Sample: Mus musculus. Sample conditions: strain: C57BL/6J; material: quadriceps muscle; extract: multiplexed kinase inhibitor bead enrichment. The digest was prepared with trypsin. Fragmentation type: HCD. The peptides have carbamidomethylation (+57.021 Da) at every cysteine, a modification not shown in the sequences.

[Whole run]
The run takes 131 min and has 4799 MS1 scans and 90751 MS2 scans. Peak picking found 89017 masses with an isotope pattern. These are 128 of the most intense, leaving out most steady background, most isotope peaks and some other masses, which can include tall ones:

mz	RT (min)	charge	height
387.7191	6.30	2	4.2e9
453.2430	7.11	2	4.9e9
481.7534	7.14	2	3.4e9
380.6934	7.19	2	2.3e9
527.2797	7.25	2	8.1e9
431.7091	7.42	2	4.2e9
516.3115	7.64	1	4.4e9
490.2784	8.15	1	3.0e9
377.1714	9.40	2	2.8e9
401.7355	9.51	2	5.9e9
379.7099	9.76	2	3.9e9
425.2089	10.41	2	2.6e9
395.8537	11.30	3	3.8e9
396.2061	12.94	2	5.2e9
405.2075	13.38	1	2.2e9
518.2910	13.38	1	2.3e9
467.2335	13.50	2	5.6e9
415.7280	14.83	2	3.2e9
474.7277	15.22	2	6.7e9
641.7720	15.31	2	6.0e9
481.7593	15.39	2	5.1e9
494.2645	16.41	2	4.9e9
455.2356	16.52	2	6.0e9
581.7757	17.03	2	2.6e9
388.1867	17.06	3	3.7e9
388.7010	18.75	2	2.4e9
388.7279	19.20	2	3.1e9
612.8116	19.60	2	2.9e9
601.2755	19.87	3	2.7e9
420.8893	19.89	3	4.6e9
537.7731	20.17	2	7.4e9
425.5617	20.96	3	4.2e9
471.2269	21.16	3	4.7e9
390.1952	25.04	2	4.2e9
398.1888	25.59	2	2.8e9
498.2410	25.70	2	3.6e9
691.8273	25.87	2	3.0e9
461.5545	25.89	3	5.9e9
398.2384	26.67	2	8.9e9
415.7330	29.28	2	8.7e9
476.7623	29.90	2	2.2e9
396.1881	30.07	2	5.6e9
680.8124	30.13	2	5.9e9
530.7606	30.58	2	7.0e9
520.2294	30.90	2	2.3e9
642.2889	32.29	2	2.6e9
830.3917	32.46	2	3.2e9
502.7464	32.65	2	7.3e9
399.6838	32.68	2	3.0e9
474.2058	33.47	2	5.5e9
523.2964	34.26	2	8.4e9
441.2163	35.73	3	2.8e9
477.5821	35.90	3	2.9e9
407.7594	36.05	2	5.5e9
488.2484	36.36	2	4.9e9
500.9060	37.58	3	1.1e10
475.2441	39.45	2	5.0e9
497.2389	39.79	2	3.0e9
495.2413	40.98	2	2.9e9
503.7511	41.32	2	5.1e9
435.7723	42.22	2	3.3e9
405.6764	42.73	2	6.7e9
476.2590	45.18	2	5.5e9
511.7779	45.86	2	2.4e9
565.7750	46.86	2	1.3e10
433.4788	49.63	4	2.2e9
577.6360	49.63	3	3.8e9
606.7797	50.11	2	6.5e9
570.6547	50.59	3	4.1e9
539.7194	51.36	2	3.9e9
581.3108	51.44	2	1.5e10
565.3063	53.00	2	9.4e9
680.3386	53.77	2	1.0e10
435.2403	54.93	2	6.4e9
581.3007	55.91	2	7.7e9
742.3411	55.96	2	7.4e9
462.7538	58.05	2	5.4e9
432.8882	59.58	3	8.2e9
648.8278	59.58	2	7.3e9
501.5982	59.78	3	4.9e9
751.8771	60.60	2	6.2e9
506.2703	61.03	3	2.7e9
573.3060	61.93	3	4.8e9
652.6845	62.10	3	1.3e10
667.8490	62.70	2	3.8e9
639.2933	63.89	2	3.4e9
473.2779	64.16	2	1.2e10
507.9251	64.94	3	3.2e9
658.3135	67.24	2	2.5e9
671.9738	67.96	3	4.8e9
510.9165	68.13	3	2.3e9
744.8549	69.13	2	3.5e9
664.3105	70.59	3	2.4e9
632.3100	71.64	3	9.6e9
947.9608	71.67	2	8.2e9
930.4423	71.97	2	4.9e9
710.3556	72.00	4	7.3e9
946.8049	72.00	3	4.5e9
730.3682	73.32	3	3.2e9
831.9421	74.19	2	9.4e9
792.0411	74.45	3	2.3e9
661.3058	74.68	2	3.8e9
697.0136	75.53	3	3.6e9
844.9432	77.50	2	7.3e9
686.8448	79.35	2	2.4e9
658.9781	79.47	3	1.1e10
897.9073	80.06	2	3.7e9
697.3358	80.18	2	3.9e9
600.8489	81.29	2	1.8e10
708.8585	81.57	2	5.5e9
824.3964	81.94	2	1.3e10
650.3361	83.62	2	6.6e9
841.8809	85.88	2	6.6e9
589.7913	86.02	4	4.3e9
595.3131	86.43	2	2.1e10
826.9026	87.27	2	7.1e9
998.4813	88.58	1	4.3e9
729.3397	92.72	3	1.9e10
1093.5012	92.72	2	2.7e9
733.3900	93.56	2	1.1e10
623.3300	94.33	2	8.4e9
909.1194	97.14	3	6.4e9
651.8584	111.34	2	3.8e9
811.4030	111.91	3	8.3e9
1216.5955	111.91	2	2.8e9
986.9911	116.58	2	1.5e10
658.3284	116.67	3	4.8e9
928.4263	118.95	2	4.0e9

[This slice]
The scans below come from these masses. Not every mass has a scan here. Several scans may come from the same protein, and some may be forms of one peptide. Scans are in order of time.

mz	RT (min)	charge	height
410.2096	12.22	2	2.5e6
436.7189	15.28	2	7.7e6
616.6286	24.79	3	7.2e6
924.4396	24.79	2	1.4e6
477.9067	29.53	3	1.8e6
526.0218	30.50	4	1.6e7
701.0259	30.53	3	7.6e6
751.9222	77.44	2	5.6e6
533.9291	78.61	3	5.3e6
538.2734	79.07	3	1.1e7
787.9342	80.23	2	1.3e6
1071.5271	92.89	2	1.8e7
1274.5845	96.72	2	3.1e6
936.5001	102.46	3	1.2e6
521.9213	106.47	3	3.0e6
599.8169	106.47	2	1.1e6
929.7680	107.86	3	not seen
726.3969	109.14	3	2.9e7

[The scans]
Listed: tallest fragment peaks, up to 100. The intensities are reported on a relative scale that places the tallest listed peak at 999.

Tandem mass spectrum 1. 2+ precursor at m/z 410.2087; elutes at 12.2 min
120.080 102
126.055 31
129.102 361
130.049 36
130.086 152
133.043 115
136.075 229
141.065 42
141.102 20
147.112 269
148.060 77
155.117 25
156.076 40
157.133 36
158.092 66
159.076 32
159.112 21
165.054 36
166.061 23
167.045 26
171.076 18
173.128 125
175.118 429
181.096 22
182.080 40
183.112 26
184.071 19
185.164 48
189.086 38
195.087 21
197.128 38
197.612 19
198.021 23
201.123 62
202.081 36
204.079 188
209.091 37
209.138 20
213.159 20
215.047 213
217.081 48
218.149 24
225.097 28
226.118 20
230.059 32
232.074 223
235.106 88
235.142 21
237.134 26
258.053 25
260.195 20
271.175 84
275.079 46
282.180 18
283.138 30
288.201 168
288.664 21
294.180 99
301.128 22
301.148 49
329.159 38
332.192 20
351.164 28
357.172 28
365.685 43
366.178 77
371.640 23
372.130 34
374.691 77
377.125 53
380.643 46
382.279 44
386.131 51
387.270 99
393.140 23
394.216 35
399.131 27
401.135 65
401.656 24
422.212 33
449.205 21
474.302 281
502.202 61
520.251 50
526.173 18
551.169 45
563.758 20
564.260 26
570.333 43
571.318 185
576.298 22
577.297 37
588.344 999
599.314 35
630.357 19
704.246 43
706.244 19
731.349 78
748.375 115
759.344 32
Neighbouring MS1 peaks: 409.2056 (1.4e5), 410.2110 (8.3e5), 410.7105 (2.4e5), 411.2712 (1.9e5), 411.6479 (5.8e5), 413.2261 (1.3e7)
Peptide: ACNSVIR
Conf.: confident, 99%
Lower-ranked matches: nothing close
Protein: Sarcoplasmic/endoplasmic reticulum calcium ATPase 1 (Atp2a1, Q8R429)
Matched peaks: {"133.043": "immonium C(cam)", "158.092": "y1-17", "175.118": "y1", "184.071": "internal-NS-18", "185.164": "internal-VI-28", "202.081": "internal-NS", "204.079": "a2", "213.159": "internal-VI", "232.074": "b2", "271.175": "y2-17", "275.079": "internal-CN", "283.138": "internal-NSV-18", "288.201": "y2", "301.148": "internal-NSV", "365.685": "y6-18(2+)", "366.178": "y6-17(2+)", "374.691": "y6(2+)", "387.270": "y3", "474.302": "y4", "570.333": "y5-18", "571.318": "y5-17", "588.344": "y5", "731.349": "y6-17", "748.375": "y6"}

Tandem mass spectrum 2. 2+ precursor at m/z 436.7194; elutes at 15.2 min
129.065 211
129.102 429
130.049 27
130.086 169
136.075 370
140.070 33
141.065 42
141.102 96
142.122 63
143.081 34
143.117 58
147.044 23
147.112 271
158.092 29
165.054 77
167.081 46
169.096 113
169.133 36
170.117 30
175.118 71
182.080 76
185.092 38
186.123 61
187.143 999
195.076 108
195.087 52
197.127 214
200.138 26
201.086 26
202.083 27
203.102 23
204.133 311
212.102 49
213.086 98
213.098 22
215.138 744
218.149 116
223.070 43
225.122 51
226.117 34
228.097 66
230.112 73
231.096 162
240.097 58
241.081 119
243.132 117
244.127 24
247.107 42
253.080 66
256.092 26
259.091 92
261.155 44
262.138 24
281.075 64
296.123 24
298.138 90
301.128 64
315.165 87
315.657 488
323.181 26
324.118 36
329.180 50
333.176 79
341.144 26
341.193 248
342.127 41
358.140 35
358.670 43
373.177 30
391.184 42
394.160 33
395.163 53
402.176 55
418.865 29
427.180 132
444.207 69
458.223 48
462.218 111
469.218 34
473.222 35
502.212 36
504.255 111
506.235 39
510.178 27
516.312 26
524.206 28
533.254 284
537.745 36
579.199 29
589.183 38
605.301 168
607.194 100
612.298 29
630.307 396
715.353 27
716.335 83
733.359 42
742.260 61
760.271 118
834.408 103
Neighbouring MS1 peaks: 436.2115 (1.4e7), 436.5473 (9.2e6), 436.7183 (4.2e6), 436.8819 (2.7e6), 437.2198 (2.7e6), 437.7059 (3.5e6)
Peptide: ELPAEEGK
Conf.: confident, 99%
Lower-ranked matches: nothing close
Protein: Sarcoplasmic/endoplasmic reticulum calcium ATPase 1 (Atp2a1, Q8R429) (or a close relative)
Matched peaks: {"129.102": "y1-18", "130.086": "y1-17", "147.112": "y1", "186.123": "y2-18", "204.133": "y2", "215.138": "a2", "225.122": "b2-18", "243.132": "b2", "298.138": "internal-PAE", "315.165": "y3-18", "315.657": "y6(2+)", "333.176": "y3", "427.180": "internal-PAEE", "444.207": "y4-18", "462.218": "y4", "533.254": "y5", "612.298": "y6-18", "630.307": "y6"}

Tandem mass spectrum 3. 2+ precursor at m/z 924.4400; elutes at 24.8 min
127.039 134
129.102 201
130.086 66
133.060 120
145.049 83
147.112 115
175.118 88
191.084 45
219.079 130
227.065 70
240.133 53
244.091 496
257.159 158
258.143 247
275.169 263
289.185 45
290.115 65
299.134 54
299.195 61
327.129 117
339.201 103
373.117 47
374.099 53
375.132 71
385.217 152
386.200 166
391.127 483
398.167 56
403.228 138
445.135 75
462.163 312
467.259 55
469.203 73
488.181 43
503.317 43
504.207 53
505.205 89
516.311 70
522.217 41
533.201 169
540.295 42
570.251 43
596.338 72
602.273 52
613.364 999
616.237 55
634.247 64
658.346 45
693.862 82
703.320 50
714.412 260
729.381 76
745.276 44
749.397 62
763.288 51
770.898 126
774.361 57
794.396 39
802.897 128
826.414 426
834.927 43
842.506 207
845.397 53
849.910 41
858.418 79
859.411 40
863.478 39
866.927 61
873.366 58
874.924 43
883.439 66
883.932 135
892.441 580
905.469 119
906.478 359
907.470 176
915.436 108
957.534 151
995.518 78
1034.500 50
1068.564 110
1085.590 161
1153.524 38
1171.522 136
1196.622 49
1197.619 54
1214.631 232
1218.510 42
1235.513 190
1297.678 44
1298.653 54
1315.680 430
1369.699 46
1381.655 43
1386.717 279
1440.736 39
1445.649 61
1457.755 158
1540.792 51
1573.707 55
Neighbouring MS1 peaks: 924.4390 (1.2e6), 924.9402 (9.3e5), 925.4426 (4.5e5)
Peptide: DQM[+15.9949]AATEQDKTPLQQK
Conf.: confident, 99%
Lower-ranked matches: nothing close
Protein: Sarcoplasmic/endoplasmic reticulum calcium ATPase 1 (Atp2a1, Q8R429)
Matched peaks: {"129.102": "y1-18", "130.086": "y1-17", "147.112": "y1", "191.084": "internal-M[+15.9949]A-28", "219.079": "internal-M[+15.9949]A", "227.065": "b2-17", "244.091": "b2", "257.159": "y2-18", "258.143": "y2-17", "275.169": "y2", "290.115": "internal-M[+15.9949]AA", "327.129": "b3-64", "339.201": "internal-PLQ", "373.117": "b3-18", "374.099": "b3-17", "385.217": "y3-18", "386.200": "y3-17", "391.127": "b3", "398.167": "b4-64", "403.228": "y3", "445.135": "b4-17", "462.163": "b4", "467.259": "internal-PLQQ", "469.203": "b5-64", "505.205": "a5", "516.311": "y4", "533.201": "b5", "570.251": "b6-64", "596.338": "y5-17", "613.364": "y5", "616.237": "b6-18", "634.247": "b6", "658.346": "y11(2+)", "693.862": "y12(2+)", "714.412": "y6", "729.381": "y13(2+)", "745.276": "b7-18", "763.288": "b7", "770.898": "y14-64(2+)", "802.897": "y14(2+)", "834.927": "y15-64(2+)", "842.506": "y7", "858.418": "y15-17(2+)", "866.927": "y15(2+)", "892.441": "prec-64(2+)", "915.436": "prec-18(2+)", "957.534": "y8", "1068.564": "y9-17", "1085.590": "y9", "1171.522": "b11-64", "1196.622": "y10-18", "1197.619": "y10-18+i", "1214.631": "y10", "1235.513": "b11", "1297.678": "y11-18", "1298.653": "y11-17", "1315.680": "y11", "1369.699": "y12-17", "1381.655": "b13-64", "1386.717": "y12", "1440.736": "y13-17", "1445.649": "b13", "1457.755": "y13", "1540.792": "y14-64", "1573.707": "b14"}

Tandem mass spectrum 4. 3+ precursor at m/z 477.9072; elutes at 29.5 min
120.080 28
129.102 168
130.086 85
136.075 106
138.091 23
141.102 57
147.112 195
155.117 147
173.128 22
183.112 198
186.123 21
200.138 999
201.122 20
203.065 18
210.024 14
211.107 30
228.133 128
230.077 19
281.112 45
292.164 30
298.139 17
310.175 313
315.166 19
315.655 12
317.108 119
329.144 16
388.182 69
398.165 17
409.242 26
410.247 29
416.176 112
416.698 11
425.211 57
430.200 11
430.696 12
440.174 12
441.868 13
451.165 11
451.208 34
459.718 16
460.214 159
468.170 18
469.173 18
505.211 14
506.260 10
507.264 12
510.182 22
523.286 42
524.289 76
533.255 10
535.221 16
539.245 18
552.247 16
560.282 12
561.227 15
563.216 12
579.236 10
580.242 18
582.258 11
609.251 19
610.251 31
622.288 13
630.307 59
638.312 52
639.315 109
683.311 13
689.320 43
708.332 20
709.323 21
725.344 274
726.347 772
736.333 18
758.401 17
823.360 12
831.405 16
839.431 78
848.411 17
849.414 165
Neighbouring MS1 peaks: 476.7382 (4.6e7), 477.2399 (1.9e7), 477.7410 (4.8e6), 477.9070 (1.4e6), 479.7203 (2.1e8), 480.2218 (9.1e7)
Compared with scan 2, the neutral mass is about 559.28 Da heavier. Shared peaks include scan 2's y1, y5, y6 and y6(2+).
Peptide: KYGPNELPAEEGK
Conf.: probable, 85%
Lower-ranked matches: nothing close
Protein: Sarcoplasmic/endoplasmic reticulum calcium ATPase 1 (Atp2a1, Q8R429)
Matched peaks: {"129.102": "y1-18", "130.086": "y1-17", "136.075": "immonium Y", "147.112": "y1", "186.123": "y2-18", "292.164": "b2", "315.166": "y3-18", "315.655": "y6(2+)", "533.255": "y5", "560.282": "b5", "630.307": "y6", "689.320": "b6"}

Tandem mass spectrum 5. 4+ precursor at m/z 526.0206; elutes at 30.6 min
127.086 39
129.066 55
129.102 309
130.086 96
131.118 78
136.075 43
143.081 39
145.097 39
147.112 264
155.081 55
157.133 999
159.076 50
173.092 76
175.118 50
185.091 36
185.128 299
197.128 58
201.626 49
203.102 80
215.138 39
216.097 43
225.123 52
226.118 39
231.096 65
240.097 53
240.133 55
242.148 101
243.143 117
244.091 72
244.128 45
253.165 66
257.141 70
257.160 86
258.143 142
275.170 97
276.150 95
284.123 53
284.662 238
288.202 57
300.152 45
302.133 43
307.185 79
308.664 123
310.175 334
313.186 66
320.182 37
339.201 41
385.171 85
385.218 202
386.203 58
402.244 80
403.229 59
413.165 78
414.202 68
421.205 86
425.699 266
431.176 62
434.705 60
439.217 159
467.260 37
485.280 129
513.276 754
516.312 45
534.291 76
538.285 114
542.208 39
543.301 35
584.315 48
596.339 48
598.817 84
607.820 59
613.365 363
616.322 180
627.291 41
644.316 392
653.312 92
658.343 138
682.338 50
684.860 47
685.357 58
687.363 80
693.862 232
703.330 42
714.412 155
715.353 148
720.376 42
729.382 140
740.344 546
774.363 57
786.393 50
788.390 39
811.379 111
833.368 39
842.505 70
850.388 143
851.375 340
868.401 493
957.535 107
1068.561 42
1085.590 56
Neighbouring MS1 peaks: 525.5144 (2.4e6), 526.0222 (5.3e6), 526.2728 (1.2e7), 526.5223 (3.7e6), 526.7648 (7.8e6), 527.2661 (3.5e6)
Against scan 3, the neutral mass is about 253.19 Da heavier. Shared peaks include scan 3's y5, y6, y7, y8, y9, y11(2+), y12(2+) and y13(2+). Moved by the same mass: that scan's b3 to 644.316 (b5 here), b4 to 715.353 (b6 here), b5 to 786.393 (b7 here).
Peptide: IRDQMAATEQDKTPLQQK
Conf.: confident, 99%
Lower-ranked matches: nothing close
Protein: Sarcoplasmic/endoplasmic reticulum calcium ATPase 1 (Atp2a1, Q8R429)
Matched peaks: {"127.086": "b2-17(2+)", "129.102": "y1-18", "130.086": "y1-17", "147.112": "y1", "226.118": "internal-AAT-18", "244.128": "internal-AAT", "253.165": "b2-17", "257.141": "b4(2+)", "257.160": "y2-18", "258.143": "y2-17", "275.170": "y2", "284.123": "internal-ATE-18", "302.133": "internal-ATE", "307.185": "y5(2+)", "339.201": "internal-PLQ", "385.218": "b3", "386.203": "y3-17", "403.229": "y3", "467.260": "internal-PLQQ", "485.280": "a4", "513.276": "b4", "516.312": "y4", "534.291": "y9-18(2+)", "543.301": "y9(2+)", "596.339": "y5-17", "598.817": "y10-18(2+)", "607.820": "y10(2+)", "613.365": "y5", "616.322": "a5", "627.291": "b5-17", "644.316": "b5", "658.343": "y11(2+)", "684.860": "y12-18(2+)", "685.357": "y12-18(2+)+i", "687.363": "a6", "693.862": "y12(2+)", "714.412": "y6", "715.353": "b6", "720.376": "y13-18(2+)", "729.382": "y13(2+)", "786.393": "b7", "842.505": "y7", "957.535": "y8", "1068.561": "y9-17", "1085.590": "y9"}

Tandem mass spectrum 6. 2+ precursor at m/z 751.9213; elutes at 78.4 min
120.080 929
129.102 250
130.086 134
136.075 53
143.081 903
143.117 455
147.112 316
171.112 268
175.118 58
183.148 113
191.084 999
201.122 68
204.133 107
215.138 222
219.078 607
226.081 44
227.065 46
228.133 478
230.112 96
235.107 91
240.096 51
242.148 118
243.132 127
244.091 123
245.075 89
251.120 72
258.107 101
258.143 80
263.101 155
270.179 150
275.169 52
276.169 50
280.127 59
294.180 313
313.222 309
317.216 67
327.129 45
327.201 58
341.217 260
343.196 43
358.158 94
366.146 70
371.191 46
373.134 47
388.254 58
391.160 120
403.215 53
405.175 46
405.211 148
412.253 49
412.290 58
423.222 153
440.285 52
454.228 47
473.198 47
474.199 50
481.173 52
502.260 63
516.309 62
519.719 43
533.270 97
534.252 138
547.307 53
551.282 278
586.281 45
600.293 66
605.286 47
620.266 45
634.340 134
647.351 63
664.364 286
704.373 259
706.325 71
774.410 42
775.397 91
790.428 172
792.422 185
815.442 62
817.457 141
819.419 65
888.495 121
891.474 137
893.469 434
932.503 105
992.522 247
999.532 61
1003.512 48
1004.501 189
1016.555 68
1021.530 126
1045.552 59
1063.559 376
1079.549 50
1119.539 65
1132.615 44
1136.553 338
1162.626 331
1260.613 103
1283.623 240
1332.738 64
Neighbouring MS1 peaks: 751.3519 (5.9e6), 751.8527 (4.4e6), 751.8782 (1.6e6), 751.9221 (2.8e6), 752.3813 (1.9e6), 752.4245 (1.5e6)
Peptide: AVGIVATTGVSTEIGK
Conf.: confident, 99%
Lower-ranked matches: nothing close
Protein: Sarcoplasmic/endoplasmic reticulum calcium ATPase 1 (Atp2a1, Q8R429)
Matched peaks: {"129.102": "y1-18", "130.086": "y1-17", "143.117": "a2", "147.112": "y1", "171.112": "b2", "204.133": "y2", "228.133": "b3", "258.143": "internal-TGV", "270.179": "internal-VGI", "313.222": "a4", "317.216": "y3", "341.217": "b4", "412.290": "a5", "440.285": "b5", "547.307": "y5", "634.340": "y6", "790.428": "y8", "891.474": "y9", "992.522": "y10", "1045.552": "y11-18", "1063.559": "y11", "1162.626": "y12", "1332.738": "y14"}
Likely co-fragmented peptide: IEDEQALGMQLQK, charge 2, m/z 751.88; its peaks: b2 243.132, y2 275.169, b3 358.158, y3 388.254, y4 516.309, y5 647.351, y6 704.373, y7 817.457, y8 888.495, y9 1016.555, y11 1260.613

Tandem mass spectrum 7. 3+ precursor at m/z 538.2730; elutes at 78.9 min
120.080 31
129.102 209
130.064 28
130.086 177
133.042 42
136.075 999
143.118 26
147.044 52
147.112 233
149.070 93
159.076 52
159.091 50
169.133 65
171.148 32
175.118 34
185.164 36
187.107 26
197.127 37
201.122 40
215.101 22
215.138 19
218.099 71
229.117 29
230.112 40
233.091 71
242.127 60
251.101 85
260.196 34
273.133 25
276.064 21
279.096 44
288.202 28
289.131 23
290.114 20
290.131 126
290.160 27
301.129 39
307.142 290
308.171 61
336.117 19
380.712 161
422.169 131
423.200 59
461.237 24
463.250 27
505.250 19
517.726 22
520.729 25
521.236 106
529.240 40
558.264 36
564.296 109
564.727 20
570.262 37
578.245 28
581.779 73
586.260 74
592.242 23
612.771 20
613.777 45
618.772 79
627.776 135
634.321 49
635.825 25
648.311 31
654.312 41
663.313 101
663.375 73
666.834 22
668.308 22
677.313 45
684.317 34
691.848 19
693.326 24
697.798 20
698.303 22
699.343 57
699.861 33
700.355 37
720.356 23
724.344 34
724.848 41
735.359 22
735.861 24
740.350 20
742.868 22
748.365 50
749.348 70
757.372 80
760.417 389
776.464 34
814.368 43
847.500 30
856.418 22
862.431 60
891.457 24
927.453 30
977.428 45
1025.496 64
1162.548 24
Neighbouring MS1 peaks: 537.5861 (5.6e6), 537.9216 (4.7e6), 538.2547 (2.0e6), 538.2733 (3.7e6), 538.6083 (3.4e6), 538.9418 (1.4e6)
Peptide: VDQSILTGESVSVIK and a calcium ion in place of two protons (+37.947 Da), position not fixed by the fragments
Conf.: possible, 40%
Lower-ranked matches: DSQRYVLTSQKCK (unlikely, 5%)
More than one sequence is compatible with the scan.
Protein: Sarcoplasmic/endoplasmic reticulum calcium ATPase 1 (Atp2a1, Q8R429) (or a close relative), if the peptide is right
Matched peaks, assuming the first: {"129.102": "y1-18", "130.086": "y1-17", "147.112": "y1", "187.107": "a2", "215.101": "b2", "215.138": "y4-17(2+)", "260.196": "y2", "505.250": "y14(3+)", "635.825": "y12(2+)", "699.861": "y13(2+)", "748.365": "y14-18(2+)", "757.372": "y14(2+)"}

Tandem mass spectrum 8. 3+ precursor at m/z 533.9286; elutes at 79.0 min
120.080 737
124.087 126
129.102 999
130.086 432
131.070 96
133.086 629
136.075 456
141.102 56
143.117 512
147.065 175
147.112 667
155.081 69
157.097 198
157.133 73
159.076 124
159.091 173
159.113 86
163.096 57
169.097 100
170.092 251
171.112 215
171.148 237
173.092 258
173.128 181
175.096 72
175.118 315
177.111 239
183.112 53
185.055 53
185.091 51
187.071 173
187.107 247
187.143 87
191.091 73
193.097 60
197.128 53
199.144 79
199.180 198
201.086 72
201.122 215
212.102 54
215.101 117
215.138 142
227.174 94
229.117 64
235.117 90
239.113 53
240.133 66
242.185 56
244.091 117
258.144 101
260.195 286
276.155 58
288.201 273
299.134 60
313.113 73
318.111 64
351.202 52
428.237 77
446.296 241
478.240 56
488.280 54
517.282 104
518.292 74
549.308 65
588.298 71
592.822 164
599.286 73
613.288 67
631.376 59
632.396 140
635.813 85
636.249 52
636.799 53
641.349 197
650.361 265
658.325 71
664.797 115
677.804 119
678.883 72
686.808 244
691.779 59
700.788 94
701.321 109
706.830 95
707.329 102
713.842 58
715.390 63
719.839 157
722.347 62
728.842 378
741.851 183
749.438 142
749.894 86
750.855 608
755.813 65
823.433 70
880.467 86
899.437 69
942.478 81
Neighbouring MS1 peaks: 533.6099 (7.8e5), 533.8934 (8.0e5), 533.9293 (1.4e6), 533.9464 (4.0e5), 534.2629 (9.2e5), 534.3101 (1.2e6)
Peptide: VGEATETALTTLVEK plus a calcium ion in place of two protons (+37.947 Da), site not determined
Conf.: unlikely, 35%
Lower-ranked matches: nothing close
Protein: Sarcoplasmic/endoplasmic reticulum calcium ATPase 1 (Atp2a1, Q8R429), if the peptide is right
Matched peaks: {"129.102": "a2", "130.086": "y1-17", "147.112": "y1", "157.097": "b2", "258.144": "a3", "276.155": "y2", "722.347": "y13(2+)", "741.851": "y14-18(2+)", "750.855": "y14(2+)"}

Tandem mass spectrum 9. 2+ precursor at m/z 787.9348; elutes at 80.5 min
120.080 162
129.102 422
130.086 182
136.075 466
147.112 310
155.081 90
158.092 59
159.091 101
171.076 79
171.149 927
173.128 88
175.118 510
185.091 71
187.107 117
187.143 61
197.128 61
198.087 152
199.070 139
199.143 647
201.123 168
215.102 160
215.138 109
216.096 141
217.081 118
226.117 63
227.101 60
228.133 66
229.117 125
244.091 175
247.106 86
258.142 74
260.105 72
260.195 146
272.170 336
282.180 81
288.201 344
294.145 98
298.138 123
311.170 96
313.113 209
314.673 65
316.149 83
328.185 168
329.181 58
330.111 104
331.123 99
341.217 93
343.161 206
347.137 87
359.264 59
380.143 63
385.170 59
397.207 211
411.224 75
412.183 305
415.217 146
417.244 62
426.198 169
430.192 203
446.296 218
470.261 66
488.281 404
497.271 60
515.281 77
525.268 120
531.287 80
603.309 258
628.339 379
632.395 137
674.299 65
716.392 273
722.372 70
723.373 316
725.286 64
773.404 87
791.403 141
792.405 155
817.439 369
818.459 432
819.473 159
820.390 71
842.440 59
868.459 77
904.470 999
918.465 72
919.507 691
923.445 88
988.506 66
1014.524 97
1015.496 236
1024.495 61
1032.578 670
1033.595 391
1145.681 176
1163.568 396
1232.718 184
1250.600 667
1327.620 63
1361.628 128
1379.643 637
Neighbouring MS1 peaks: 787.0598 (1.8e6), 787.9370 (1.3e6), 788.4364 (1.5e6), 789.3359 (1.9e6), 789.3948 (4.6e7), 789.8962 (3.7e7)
Peptide: VDQSILTGESVSVIK
Conf.: confident, 99%
Lower-ranked matches: nothing close
Protein: Sarcoplasmic/endoplasmic reticulum calcium ATPase 1 (Atp2a1, Q8R429) (or a close relative)
Matched peaks: {"129.102": "y1-18", "130.086": "y1-17", "147.112": "y1", "187.107": "a2", "215.102": "b2", "260.195": "y2", "298.138": "internal-ESV-18", "311.170": "internal-QSI-18", "313.113": "internal-DQS-18", "316.149": "internal-ESV", "329.181": "internal-QSI", "331.123": "internal-DQS", "343.161": "b3", "359.264": "y3", "412.183": "b4-18", "430.192": "b4", "446.296": "y4", "525.268": "b5-18", "632.395": "y6", "818.459": "y8", "919.507": "y9", "1145.681": "y11"}

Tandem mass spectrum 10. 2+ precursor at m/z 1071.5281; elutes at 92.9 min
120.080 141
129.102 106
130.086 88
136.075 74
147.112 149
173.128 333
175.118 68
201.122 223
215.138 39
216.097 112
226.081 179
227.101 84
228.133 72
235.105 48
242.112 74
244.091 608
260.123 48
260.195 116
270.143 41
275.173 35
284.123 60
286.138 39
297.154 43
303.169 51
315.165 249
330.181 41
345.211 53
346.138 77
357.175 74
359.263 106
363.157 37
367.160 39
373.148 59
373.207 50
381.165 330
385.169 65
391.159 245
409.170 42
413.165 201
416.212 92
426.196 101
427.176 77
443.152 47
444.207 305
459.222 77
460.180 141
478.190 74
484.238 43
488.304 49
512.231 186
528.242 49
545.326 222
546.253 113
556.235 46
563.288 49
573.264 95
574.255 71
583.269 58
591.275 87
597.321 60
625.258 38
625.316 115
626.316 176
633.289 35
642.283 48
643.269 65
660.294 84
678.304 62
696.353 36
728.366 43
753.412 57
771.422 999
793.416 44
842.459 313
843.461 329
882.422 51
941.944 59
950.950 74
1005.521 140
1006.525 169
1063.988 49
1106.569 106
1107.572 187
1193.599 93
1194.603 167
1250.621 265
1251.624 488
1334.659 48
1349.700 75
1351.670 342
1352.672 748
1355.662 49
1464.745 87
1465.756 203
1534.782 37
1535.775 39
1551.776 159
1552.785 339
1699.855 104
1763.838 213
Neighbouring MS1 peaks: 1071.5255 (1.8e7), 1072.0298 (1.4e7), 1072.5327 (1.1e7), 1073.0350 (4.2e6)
Peptide: SLNEFSITGSTYAPEGEVLK
Conf.: confident, 99%
Lower-ranked matches: nothing close
Protein: Sarcoplasmic/endoplasmic reticulum calcium ATPase 1 (Atp2a1, Q8R429)
Matched peaks: {"120.080": "immonium F", "129.102": "y1-18", "130.086": "y1-17", "136.075": "immonium Y", "147.112": "y1", "173.128": "a2", "201.122": "b2", "215.138": "internal-IT", "216.097": "internal-NE-28", "226.081": "internal-NE-18", "227.101": "internal-PE", "228.133": "internal-LN", "235.105": "internal-FS", "244.091": "internal-NE", "260.195": "y2", "284.123": "internal-PEG", "286.138": "internal-GEV", "297.154": "b3-18", "315.165": "b3", "357.175": "internal-LNE", "359.263": "y3", "373.148": "internal-NEF-18", "391.159": "internal-NEF", "409.170": "internal-GSTY", "413.165": "internal-PEGE", "416.212": "a4", "426.196": "b4-18", "427.176": "b4-17", "444.207": "b4", "478.190": "internal-NEFS", "488.304": "y4", "512.231": "internal-PEGEV", "545.326": "y5", "573.264": "b5-18", "591.275": "b5", "625.316": "internal-PEGEVL", "660.294": "b6-18", "678.304": "b6", "753.412": "y7-18", "771.422": "y7", "842.459": "y8", "843.461": "y8+i", "1005.521": "y9", "1006.525": "y9+i", "1106.569": "y10", "1193.599": "y11", "1250.621": "y12", "1351.670": "y13", "1464.745": "y14", "1551.776": "y15"}

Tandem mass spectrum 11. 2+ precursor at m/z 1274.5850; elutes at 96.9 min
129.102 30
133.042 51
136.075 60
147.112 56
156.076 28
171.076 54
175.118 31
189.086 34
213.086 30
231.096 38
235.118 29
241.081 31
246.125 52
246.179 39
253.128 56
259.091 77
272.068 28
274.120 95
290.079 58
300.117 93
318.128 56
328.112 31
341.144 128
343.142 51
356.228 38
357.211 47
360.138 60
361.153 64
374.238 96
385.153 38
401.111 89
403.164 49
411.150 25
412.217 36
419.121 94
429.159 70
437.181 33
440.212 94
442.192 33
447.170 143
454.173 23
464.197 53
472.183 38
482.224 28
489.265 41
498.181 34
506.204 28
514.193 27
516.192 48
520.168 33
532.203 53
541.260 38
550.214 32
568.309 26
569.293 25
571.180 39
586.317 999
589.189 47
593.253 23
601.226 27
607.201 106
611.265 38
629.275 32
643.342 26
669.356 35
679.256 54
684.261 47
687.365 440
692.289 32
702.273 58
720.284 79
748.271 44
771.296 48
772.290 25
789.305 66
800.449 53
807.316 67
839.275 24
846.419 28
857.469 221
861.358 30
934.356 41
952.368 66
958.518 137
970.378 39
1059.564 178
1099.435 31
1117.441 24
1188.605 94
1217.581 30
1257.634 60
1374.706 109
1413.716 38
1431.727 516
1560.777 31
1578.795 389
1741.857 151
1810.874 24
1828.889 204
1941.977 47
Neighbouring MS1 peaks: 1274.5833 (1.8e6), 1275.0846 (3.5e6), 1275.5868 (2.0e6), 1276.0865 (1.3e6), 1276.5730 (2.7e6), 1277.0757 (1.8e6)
Peptide: STEECLSYFGVSETTGLTPDQVK
Conf.: confident, 99%
Lower-ranked matches: nothing close
Protein: Sarcoplasmic/endoplasmic reticulum calcium ATPase 1 (Atp2a1, Q8R429)
Matched peaks: {"129.102": "y1-18", "133.042": "immonium C(cam)", "136.075": "immonium Y", "147.112": "y1", "171.076": "b2-18", "189.086": "b2", "213.086": "internal-PD", "231.096": "internal-TE", "241.081": "internal-EE-18", "246.125": "internal-CL-28", "246.179": "y2", "259.091": "internal-EE", "272.068": "internal-EC-18", "274.120": "internal-CL", "290.079": "internal-EC", "300.117": "b3-18", "318.128": "b3", "341.144": "internal-PDQ", "343.142": "internal-CLS-18", "356.228": "y3-18", "357.211": "y3-17", "360.138": "internal-TEE", "361.153": "internal-CLS", "374.238": "y3", "385.153": "internal-ECL-18", "401.111": "internal-EEC-18", "403.164": "internal-ECL", "419.121": "internal-EEC", "429.159": "b4-18", "440.212": "internal-PDQV", "442.192": "internal-TPDQ", "447.170": "b4", "489.265": "y4", "520.168": "internal-TEEC", "532.203": "internal-EECL", "568.309": "y5-18", "569.293": "y5-17", "586.317": "y5", "589.189": "b5-18", "607.201": "b5", "669.356": "y6-18", "687.365": "y6", "692.289": "a6", "702.273": "b6-18", "720.284": "b6", "789.305": "b7-18", "800.449": "y7", "807.316": "b7", "857.469": "y8", "952.368": "b8-18", "958.518": "y9", "970.378": "b8", "1059.564": "y10", "1099.435": "b9-18", "1117.441": "b9", "1188.605": "y11", "1257.634": "y12-18", "1374.706": "y13", "1413.716": "y14-18", "1431.727": "y14", "1560.777": "y15-18", "1578.795": "y15", "1741.857": "y16", "1810.874": "y17-18", "1828.889": "y17", "1941.977": "y18"}

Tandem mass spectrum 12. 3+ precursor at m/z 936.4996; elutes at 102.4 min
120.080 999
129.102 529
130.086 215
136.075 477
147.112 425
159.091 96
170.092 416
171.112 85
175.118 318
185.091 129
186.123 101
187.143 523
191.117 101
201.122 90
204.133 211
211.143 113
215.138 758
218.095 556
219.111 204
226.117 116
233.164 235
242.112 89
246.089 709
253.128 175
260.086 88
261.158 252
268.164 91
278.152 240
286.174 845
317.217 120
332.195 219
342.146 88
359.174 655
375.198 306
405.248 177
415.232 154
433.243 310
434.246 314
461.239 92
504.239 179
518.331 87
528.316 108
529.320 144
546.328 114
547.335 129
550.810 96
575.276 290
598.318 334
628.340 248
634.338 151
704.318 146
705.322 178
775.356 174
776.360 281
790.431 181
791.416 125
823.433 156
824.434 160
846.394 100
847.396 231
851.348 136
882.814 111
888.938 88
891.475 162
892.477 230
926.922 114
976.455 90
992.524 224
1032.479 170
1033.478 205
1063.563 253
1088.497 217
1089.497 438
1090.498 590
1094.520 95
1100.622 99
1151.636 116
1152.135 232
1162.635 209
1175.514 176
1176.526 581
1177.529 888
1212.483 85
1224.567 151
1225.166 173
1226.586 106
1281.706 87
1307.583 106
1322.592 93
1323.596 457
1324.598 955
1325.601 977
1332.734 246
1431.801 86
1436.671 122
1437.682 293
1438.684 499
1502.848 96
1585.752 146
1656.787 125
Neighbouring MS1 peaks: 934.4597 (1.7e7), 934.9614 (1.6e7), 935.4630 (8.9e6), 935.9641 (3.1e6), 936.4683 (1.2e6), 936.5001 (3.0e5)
Compared with scan 6, the neutral mass is about 1304.65 Da heavier. Recurring here: scan 6's y3, y6, y8, y9, y10, y11, y12 and y14.
Peptide: NMLFSGTNIAAGKAVGIVATTGVSTEIGK
Conf.: confident, 99%
Lower-ranked matches: nothing close
Protein: Sarcoplasmic/endoplasmic reticulum calcium ATPase 1 (Atp2a1, Q8R429)
Matched peaks: {"120.080": "immonium F", "129.102": "y1-18", "130.086": "y1-17", "147.112": "y1", "186.123": "y2-18", "204.133": "y2", "218.095": "a2", "246.089": "b2", "317.217": "y3", "342.146": "b3-17", "359.174": "b3", "634.338": "y6", "790.431": "y8", "823.433": "b17(2+)", "891.475": "y9", "992.524": "y10", "1032.479": "b10-17", "1033.478": "b10-17+i", "1063.563": "y11", "1151.636": "y25(2+)", "1152.135": "y25(2+)+i", "1162.635": "y12", "1225.166": "y26(2+)", "1281.706": "y27(2+)", "1332.734": "y14", "1431.801": "y15", "1502.848": "y16"}

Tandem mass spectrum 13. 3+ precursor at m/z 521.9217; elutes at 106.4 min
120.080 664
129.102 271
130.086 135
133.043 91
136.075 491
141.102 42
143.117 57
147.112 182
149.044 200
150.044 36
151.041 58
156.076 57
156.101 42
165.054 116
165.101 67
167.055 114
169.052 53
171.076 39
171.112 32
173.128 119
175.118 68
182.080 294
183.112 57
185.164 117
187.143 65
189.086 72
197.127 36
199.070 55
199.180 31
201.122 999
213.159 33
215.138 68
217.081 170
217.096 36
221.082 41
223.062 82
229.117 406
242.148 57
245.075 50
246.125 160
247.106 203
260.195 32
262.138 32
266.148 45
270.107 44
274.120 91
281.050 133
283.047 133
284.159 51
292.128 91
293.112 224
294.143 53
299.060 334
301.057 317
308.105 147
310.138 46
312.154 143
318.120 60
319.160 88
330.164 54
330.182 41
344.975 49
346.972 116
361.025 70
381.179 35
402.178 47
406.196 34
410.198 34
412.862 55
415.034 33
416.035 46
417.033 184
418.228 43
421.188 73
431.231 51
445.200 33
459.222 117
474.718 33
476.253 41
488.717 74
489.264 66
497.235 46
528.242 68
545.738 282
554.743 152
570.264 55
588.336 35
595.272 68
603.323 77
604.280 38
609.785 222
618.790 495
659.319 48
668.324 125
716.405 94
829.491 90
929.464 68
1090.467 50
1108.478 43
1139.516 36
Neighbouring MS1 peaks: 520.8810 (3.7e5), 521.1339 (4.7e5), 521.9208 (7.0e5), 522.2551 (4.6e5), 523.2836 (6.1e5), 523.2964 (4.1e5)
Peptide: DIVPGDIVEVAVGDK plus a calcium ion in place of two protons (+37.947 Da), site not determined
Conf.: probable, 90%
Lower-ranked matches: nothing close
Protein: Sarcoplasmic/endoplasmic reticulum calcium ATPase 1 (Atp2a1, Q8R429) (or a close relative)
Matched peaks: {"129.102": "y1-18", "130.086": "y1-17", "147.112": "y1", "201.122": "a2", "229.117": "b2", "262.138": "y2", "319.160": "y3", "412.862": "y12(3+)", "418.228": "y4", "489.264": "y5", "570.264": "y11(2+)", "588.336": "y6", "609.785": "y12-18(2+)", "618.790": "y12(2+)", "659.319": "y13-18(2+)", "668.324": "y13(2+)", "1139.516": "y11"}

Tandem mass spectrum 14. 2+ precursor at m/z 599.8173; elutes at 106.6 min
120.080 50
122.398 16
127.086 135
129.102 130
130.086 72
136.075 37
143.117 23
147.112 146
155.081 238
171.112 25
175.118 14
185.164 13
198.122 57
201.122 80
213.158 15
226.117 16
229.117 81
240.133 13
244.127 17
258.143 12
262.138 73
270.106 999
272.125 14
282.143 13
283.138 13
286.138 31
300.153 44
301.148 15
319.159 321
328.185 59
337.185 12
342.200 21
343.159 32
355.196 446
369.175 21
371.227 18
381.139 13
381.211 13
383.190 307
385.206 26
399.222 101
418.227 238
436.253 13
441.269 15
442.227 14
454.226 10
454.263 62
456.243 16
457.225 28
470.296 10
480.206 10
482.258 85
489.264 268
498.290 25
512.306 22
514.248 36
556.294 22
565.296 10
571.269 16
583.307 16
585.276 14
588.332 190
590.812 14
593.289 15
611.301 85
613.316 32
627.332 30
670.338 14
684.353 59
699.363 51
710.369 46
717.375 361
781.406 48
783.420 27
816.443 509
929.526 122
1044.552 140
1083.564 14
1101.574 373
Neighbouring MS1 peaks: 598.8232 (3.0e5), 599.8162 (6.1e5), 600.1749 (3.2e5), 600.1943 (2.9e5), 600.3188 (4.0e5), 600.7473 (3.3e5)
Against scan 13, this peptide measures about 365.12 Da lighter. The two peak together, so the shorter may have broken off the longer in the ion source. Recurring here: scan 13's y1, y2, y3, y4, y5 and y6.
Peptide: PGDIVEVAVGDK
Conf.: confident, 99%
Lower-ranked matches: nothing close
Protein: Sarcoplasmic/endoplasmic reticulum calcium ATPase 1 (Atp2a1, Q8R429) (or a close relative)
Matched peaks: {"127.086": "a2", "129.102": "y1-18", "130.086": "y1-17", "143.117": "internal-VA-28", "147.112": "y1", "155.081": "b2", "171.112": "internal-VA", "185.164": "internal-IV-28", "201.122": "internal-DI-28", "213.158": "internal-IV", "229.117": "internal-DI", "244.127": "y2-18", "262.138": "y2", "270.106": "b3", "272.125": "internal-VGD", "282.143": "internal-EVA-18", "286.138": "internal-GDI", "300.153": "internal-EVA", "301.148": "y3-18", "319.159": "y3", "328.185": "internal-DIV", "342.200": "internal-IVE", "343.159": "internal-AVGD", "355.196": "a4", "383.190": "b4", "385.206": "internal-GDIV", "399.222": "internal-VEVA", "418.227": "y4", "441.269": "internal-IVEV", "454.263": "a5", "457.225": "internal-DIVE", "482.258": "b5", "489.264": "y5", "583.307": "a6", "588.332": "y6", "590.812": "prec-18(2+)", "593.289": "b6-18", "611.301": "b6", "699.363": "y7-18", "710.369": "b7", "717.375": "y7", "781.406": "b8", "816.443": "y8", "929.526": "y9", "1044.552": "y10", "1083.564": "y11-18", "1101.574": "y11"}

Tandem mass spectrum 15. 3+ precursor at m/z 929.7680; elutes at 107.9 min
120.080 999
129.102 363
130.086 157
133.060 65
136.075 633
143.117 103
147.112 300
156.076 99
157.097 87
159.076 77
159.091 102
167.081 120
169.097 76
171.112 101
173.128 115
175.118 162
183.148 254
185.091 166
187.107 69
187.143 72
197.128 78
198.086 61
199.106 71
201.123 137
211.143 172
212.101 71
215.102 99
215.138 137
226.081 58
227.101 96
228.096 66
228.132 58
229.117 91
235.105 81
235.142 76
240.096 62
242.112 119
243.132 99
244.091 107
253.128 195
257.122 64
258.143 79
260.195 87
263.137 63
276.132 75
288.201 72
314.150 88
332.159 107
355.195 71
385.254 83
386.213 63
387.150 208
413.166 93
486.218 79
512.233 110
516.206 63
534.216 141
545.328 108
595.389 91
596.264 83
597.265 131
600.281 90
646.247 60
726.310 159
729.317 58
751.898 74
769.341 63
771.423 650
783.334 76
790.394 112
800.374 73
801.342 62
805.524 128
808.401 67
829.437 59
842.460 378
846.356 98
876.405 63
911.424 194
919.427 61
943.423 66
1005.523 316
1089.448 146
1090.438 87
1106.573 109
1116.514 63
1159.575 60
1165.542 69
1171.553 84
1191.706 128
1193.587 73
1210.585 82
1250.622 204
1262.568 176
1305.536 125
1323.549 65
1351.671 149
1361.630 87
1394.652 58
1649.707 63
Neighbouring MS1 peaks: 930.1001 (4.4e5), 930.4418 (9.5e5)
Relative to scan 10, this peptide measures about 645.24 Da heavier. Recurring here: that scan's y2, y5, y7, y8, y9, y10, y12 and y13. Shifted by that mass: scan 10's b2 to 846.356 (b8 here), b4 to 1089.448 (b10 here), b6 to 1323.549 (b12 here).
Peptide: VDGDVCSLNEFSITGSTYAPEGEVLK
Conf.: confident, 99%
Lower-ranked matches: nothing close
Protein: Sarcoplasmic/endoplasmic reticulum calcium ATPase 1 (Atp2a1, Q8R429)
Matched peaks: {"120.080": "immonium F", "129.102": "y1-18", "130.086": "y1-17", "136.075": "immonium Y", "147.112": "y1", "159.076": "internal-TG", "169.097": "internal-AP", "173.128": "internal-SL-28", "187.107": "a2", "187.143": "internal-IT-28", "197.128": "internal-IT-18", "199.106": "internal-PE-28", "201.123": "internal-SL", "215.102": "b2", "215.138": "internal-IT", "226.081": "internal-NE-18", "227.101": "internal-PE", "228.132": "internal-LN", "229.117": "internal-EV", "235.105": "internal-FS", "244.091": "internal-NE", "260.195": "y2", "332.159": "internal-YAP", "386.213": "y7(2+)", "387.150": "b4", "413.166": "internal-PEGE", "486.218": "b5", "512.233": "internal-PEGEV", "545.328": "y5", "646.247": "b6", "771.423": "y7", "842.460": "y8", "846.356": "b8", "1005.523": "y9", "1089.448": "b10", "1106.573": "y10", "1250.622": "y12", "1305.536": "b12-18", "1323.549": "b12", "1351.671": "y13"}

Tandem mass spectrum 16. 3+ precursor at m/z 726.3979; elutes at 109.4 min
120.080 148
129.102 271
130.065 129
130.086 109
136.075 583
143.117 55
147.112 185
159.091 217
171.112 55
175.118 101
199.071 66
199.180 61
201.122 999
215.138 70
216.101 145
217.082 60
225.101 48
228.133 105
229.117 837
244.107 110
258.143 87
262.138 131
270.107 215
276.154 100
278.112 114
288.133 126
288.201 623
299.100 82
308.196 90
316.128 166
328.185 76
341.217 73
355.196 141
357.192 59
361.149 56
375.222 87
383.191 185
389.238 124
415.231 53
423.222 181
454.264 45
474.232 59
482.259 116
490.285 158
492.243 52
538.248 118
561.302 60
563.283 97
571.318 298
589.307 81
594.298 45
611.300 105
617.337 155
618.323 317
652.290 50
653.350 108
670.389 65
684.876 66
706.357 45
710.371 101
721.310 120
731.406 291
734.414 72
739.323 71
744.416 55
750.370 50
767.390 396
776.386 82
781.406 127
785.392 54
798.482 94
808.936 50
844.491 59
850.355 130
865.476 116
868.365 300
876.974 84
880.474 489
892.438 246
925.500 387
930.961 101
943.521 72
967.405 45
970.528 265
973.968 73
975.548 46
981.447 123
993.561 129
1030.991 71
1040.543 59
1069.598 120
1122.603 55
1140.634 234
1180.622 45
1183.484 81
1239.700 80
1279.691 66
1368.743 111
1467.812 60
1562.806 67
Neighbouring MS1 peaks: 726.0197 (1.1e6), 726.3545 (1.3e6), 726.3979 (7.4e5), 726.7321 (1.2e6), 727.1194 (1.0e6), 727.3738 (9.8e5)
Peptide: DIVPGDIVEVAVGDKVPADIR
Conf.: possible, 50%
Lower-ranked matches: DIVPGDIVEVAVGDKVPADLR (possible, 50%)
I/L variants: identical fragment masses.
Protein: Sarcoplasmic/endoplasmic reticulum calcium ATPase 1 (Atp2a1, Q8R429) (or a close relative)
Matched peaks, assuming the first: {"175.118": "y1", "201.122": "a2", "228.133": "internal-AVG", "229.117": "b2", "270.107": "internal-PGD", "288.201": "y2", "328.185": "b3", "383.191": "internal-PGDI", "454.264": "a5", "482.259": "b5", "571.318": "y5", "611.300": "internal-PGDIVE", "617.337": "y18(3+)", "670.389": "y6", "684.876": "y13(2+)", "710.371": "b7", "734.414": "y14(2+)", "798.482": "y7", "876.974": "y17(2+)", "925.500": "y18(2+)", "970.528": "y9", "1069.598": "y10", "1140.634": "y11", "1239.700": "y12", "1368.743": "y13", "1467.812": "y14"}
Likely co-fragmented peptide: GKAEAHFSLVHYAGTVDYNIIGWLDK, charge 4, m/z 726.87; its peaks: y1 147.112, y2 262.138, y3 375.222, y4 561.302, b6 594.298, y5 618.323, y6 731.406, y7 844.491, b10 1040.543

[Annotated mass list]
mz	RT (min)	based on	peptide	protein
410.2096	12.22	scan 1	ACNSVIR	Atp2a1
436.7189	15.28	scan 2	ELPAEEGK	Atp2a1 (or a close relative)
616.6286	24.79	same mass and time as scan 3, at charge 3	DQM[+15.9949]AATEQDKTPLQQK	Atp2a1
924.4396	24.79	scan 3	DQM[+15.9949]AATEQDKTPLQQK	Atp2a1
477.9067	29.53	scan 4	KYGPNELPAEEGK	Atp2a1
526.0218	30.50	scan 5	IRDQMAATEQDKTPLQQK	Atp2a1
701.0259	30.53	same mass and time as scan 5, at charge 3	IRDQMAATEQDKTPLQQK	Atp2a1
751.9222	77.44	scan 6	AVGIVATTGVSTEIGK	Atp2a1
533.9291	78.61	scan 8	VGEATETALTTLVEK with a calcium ion in place of two protons (+37.947 Da) (unlocalised) (only a guess)	Atp2a1, if the peptide is right
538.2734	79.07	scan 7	VDQSILTGESVSVIK with a calcium ion in place of two protons (+37.947 Da); the site is not settled (only a guess)	Atp2a1 (or a close relative), if the peptide is right
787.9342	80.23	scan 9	VDQSILTGESVSVIK	Atp2a1 (or a close relative)
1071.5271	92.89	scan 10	SLNEFSITGSTYAPEGEVLK	Atp2a1
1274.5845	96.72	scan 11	STEECLSYFGVSETTGLTPDQVK	Atp2a1
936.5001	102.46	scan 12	NMLFSGTNIAAGKAVGIVATTGVSTEIGK	Atp2a1
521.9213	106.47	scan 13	DIVPGDIVEVAVGDK + a calcium ion in place of two protons (+37.947 Da) (site open)	Atp2a1 (or a close relative)
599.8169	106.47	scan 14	PGDIVEVAVGDK	Atp2a1 (or a close relative)
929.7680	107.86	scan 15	VDGDVCSLNEFSITGSTYAPEGEVLK	Atp2a1
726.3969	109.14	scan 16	DIVPGDIVEVAVGDKVPADIR (I or L uncertain)	Atp2a1 (or a close relative)

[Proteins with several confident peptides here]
- Scans 1, 2, 3, 4, 5, 6, 9, 10, 11, 12, 13, 14, 15 and 16: 14 peptides of Sarcoplasmic/endoplasmic reticulum calcium ATPase 1 (Atp2a1, Q8R429). These scans cover residues 8-30, 35-47, 144-164, 175-189, 206-252, 372-397 and 470-476 of its 994 residues. 5 of the peptides could also come from a close relative. Scans 7 and 8 may belong here too.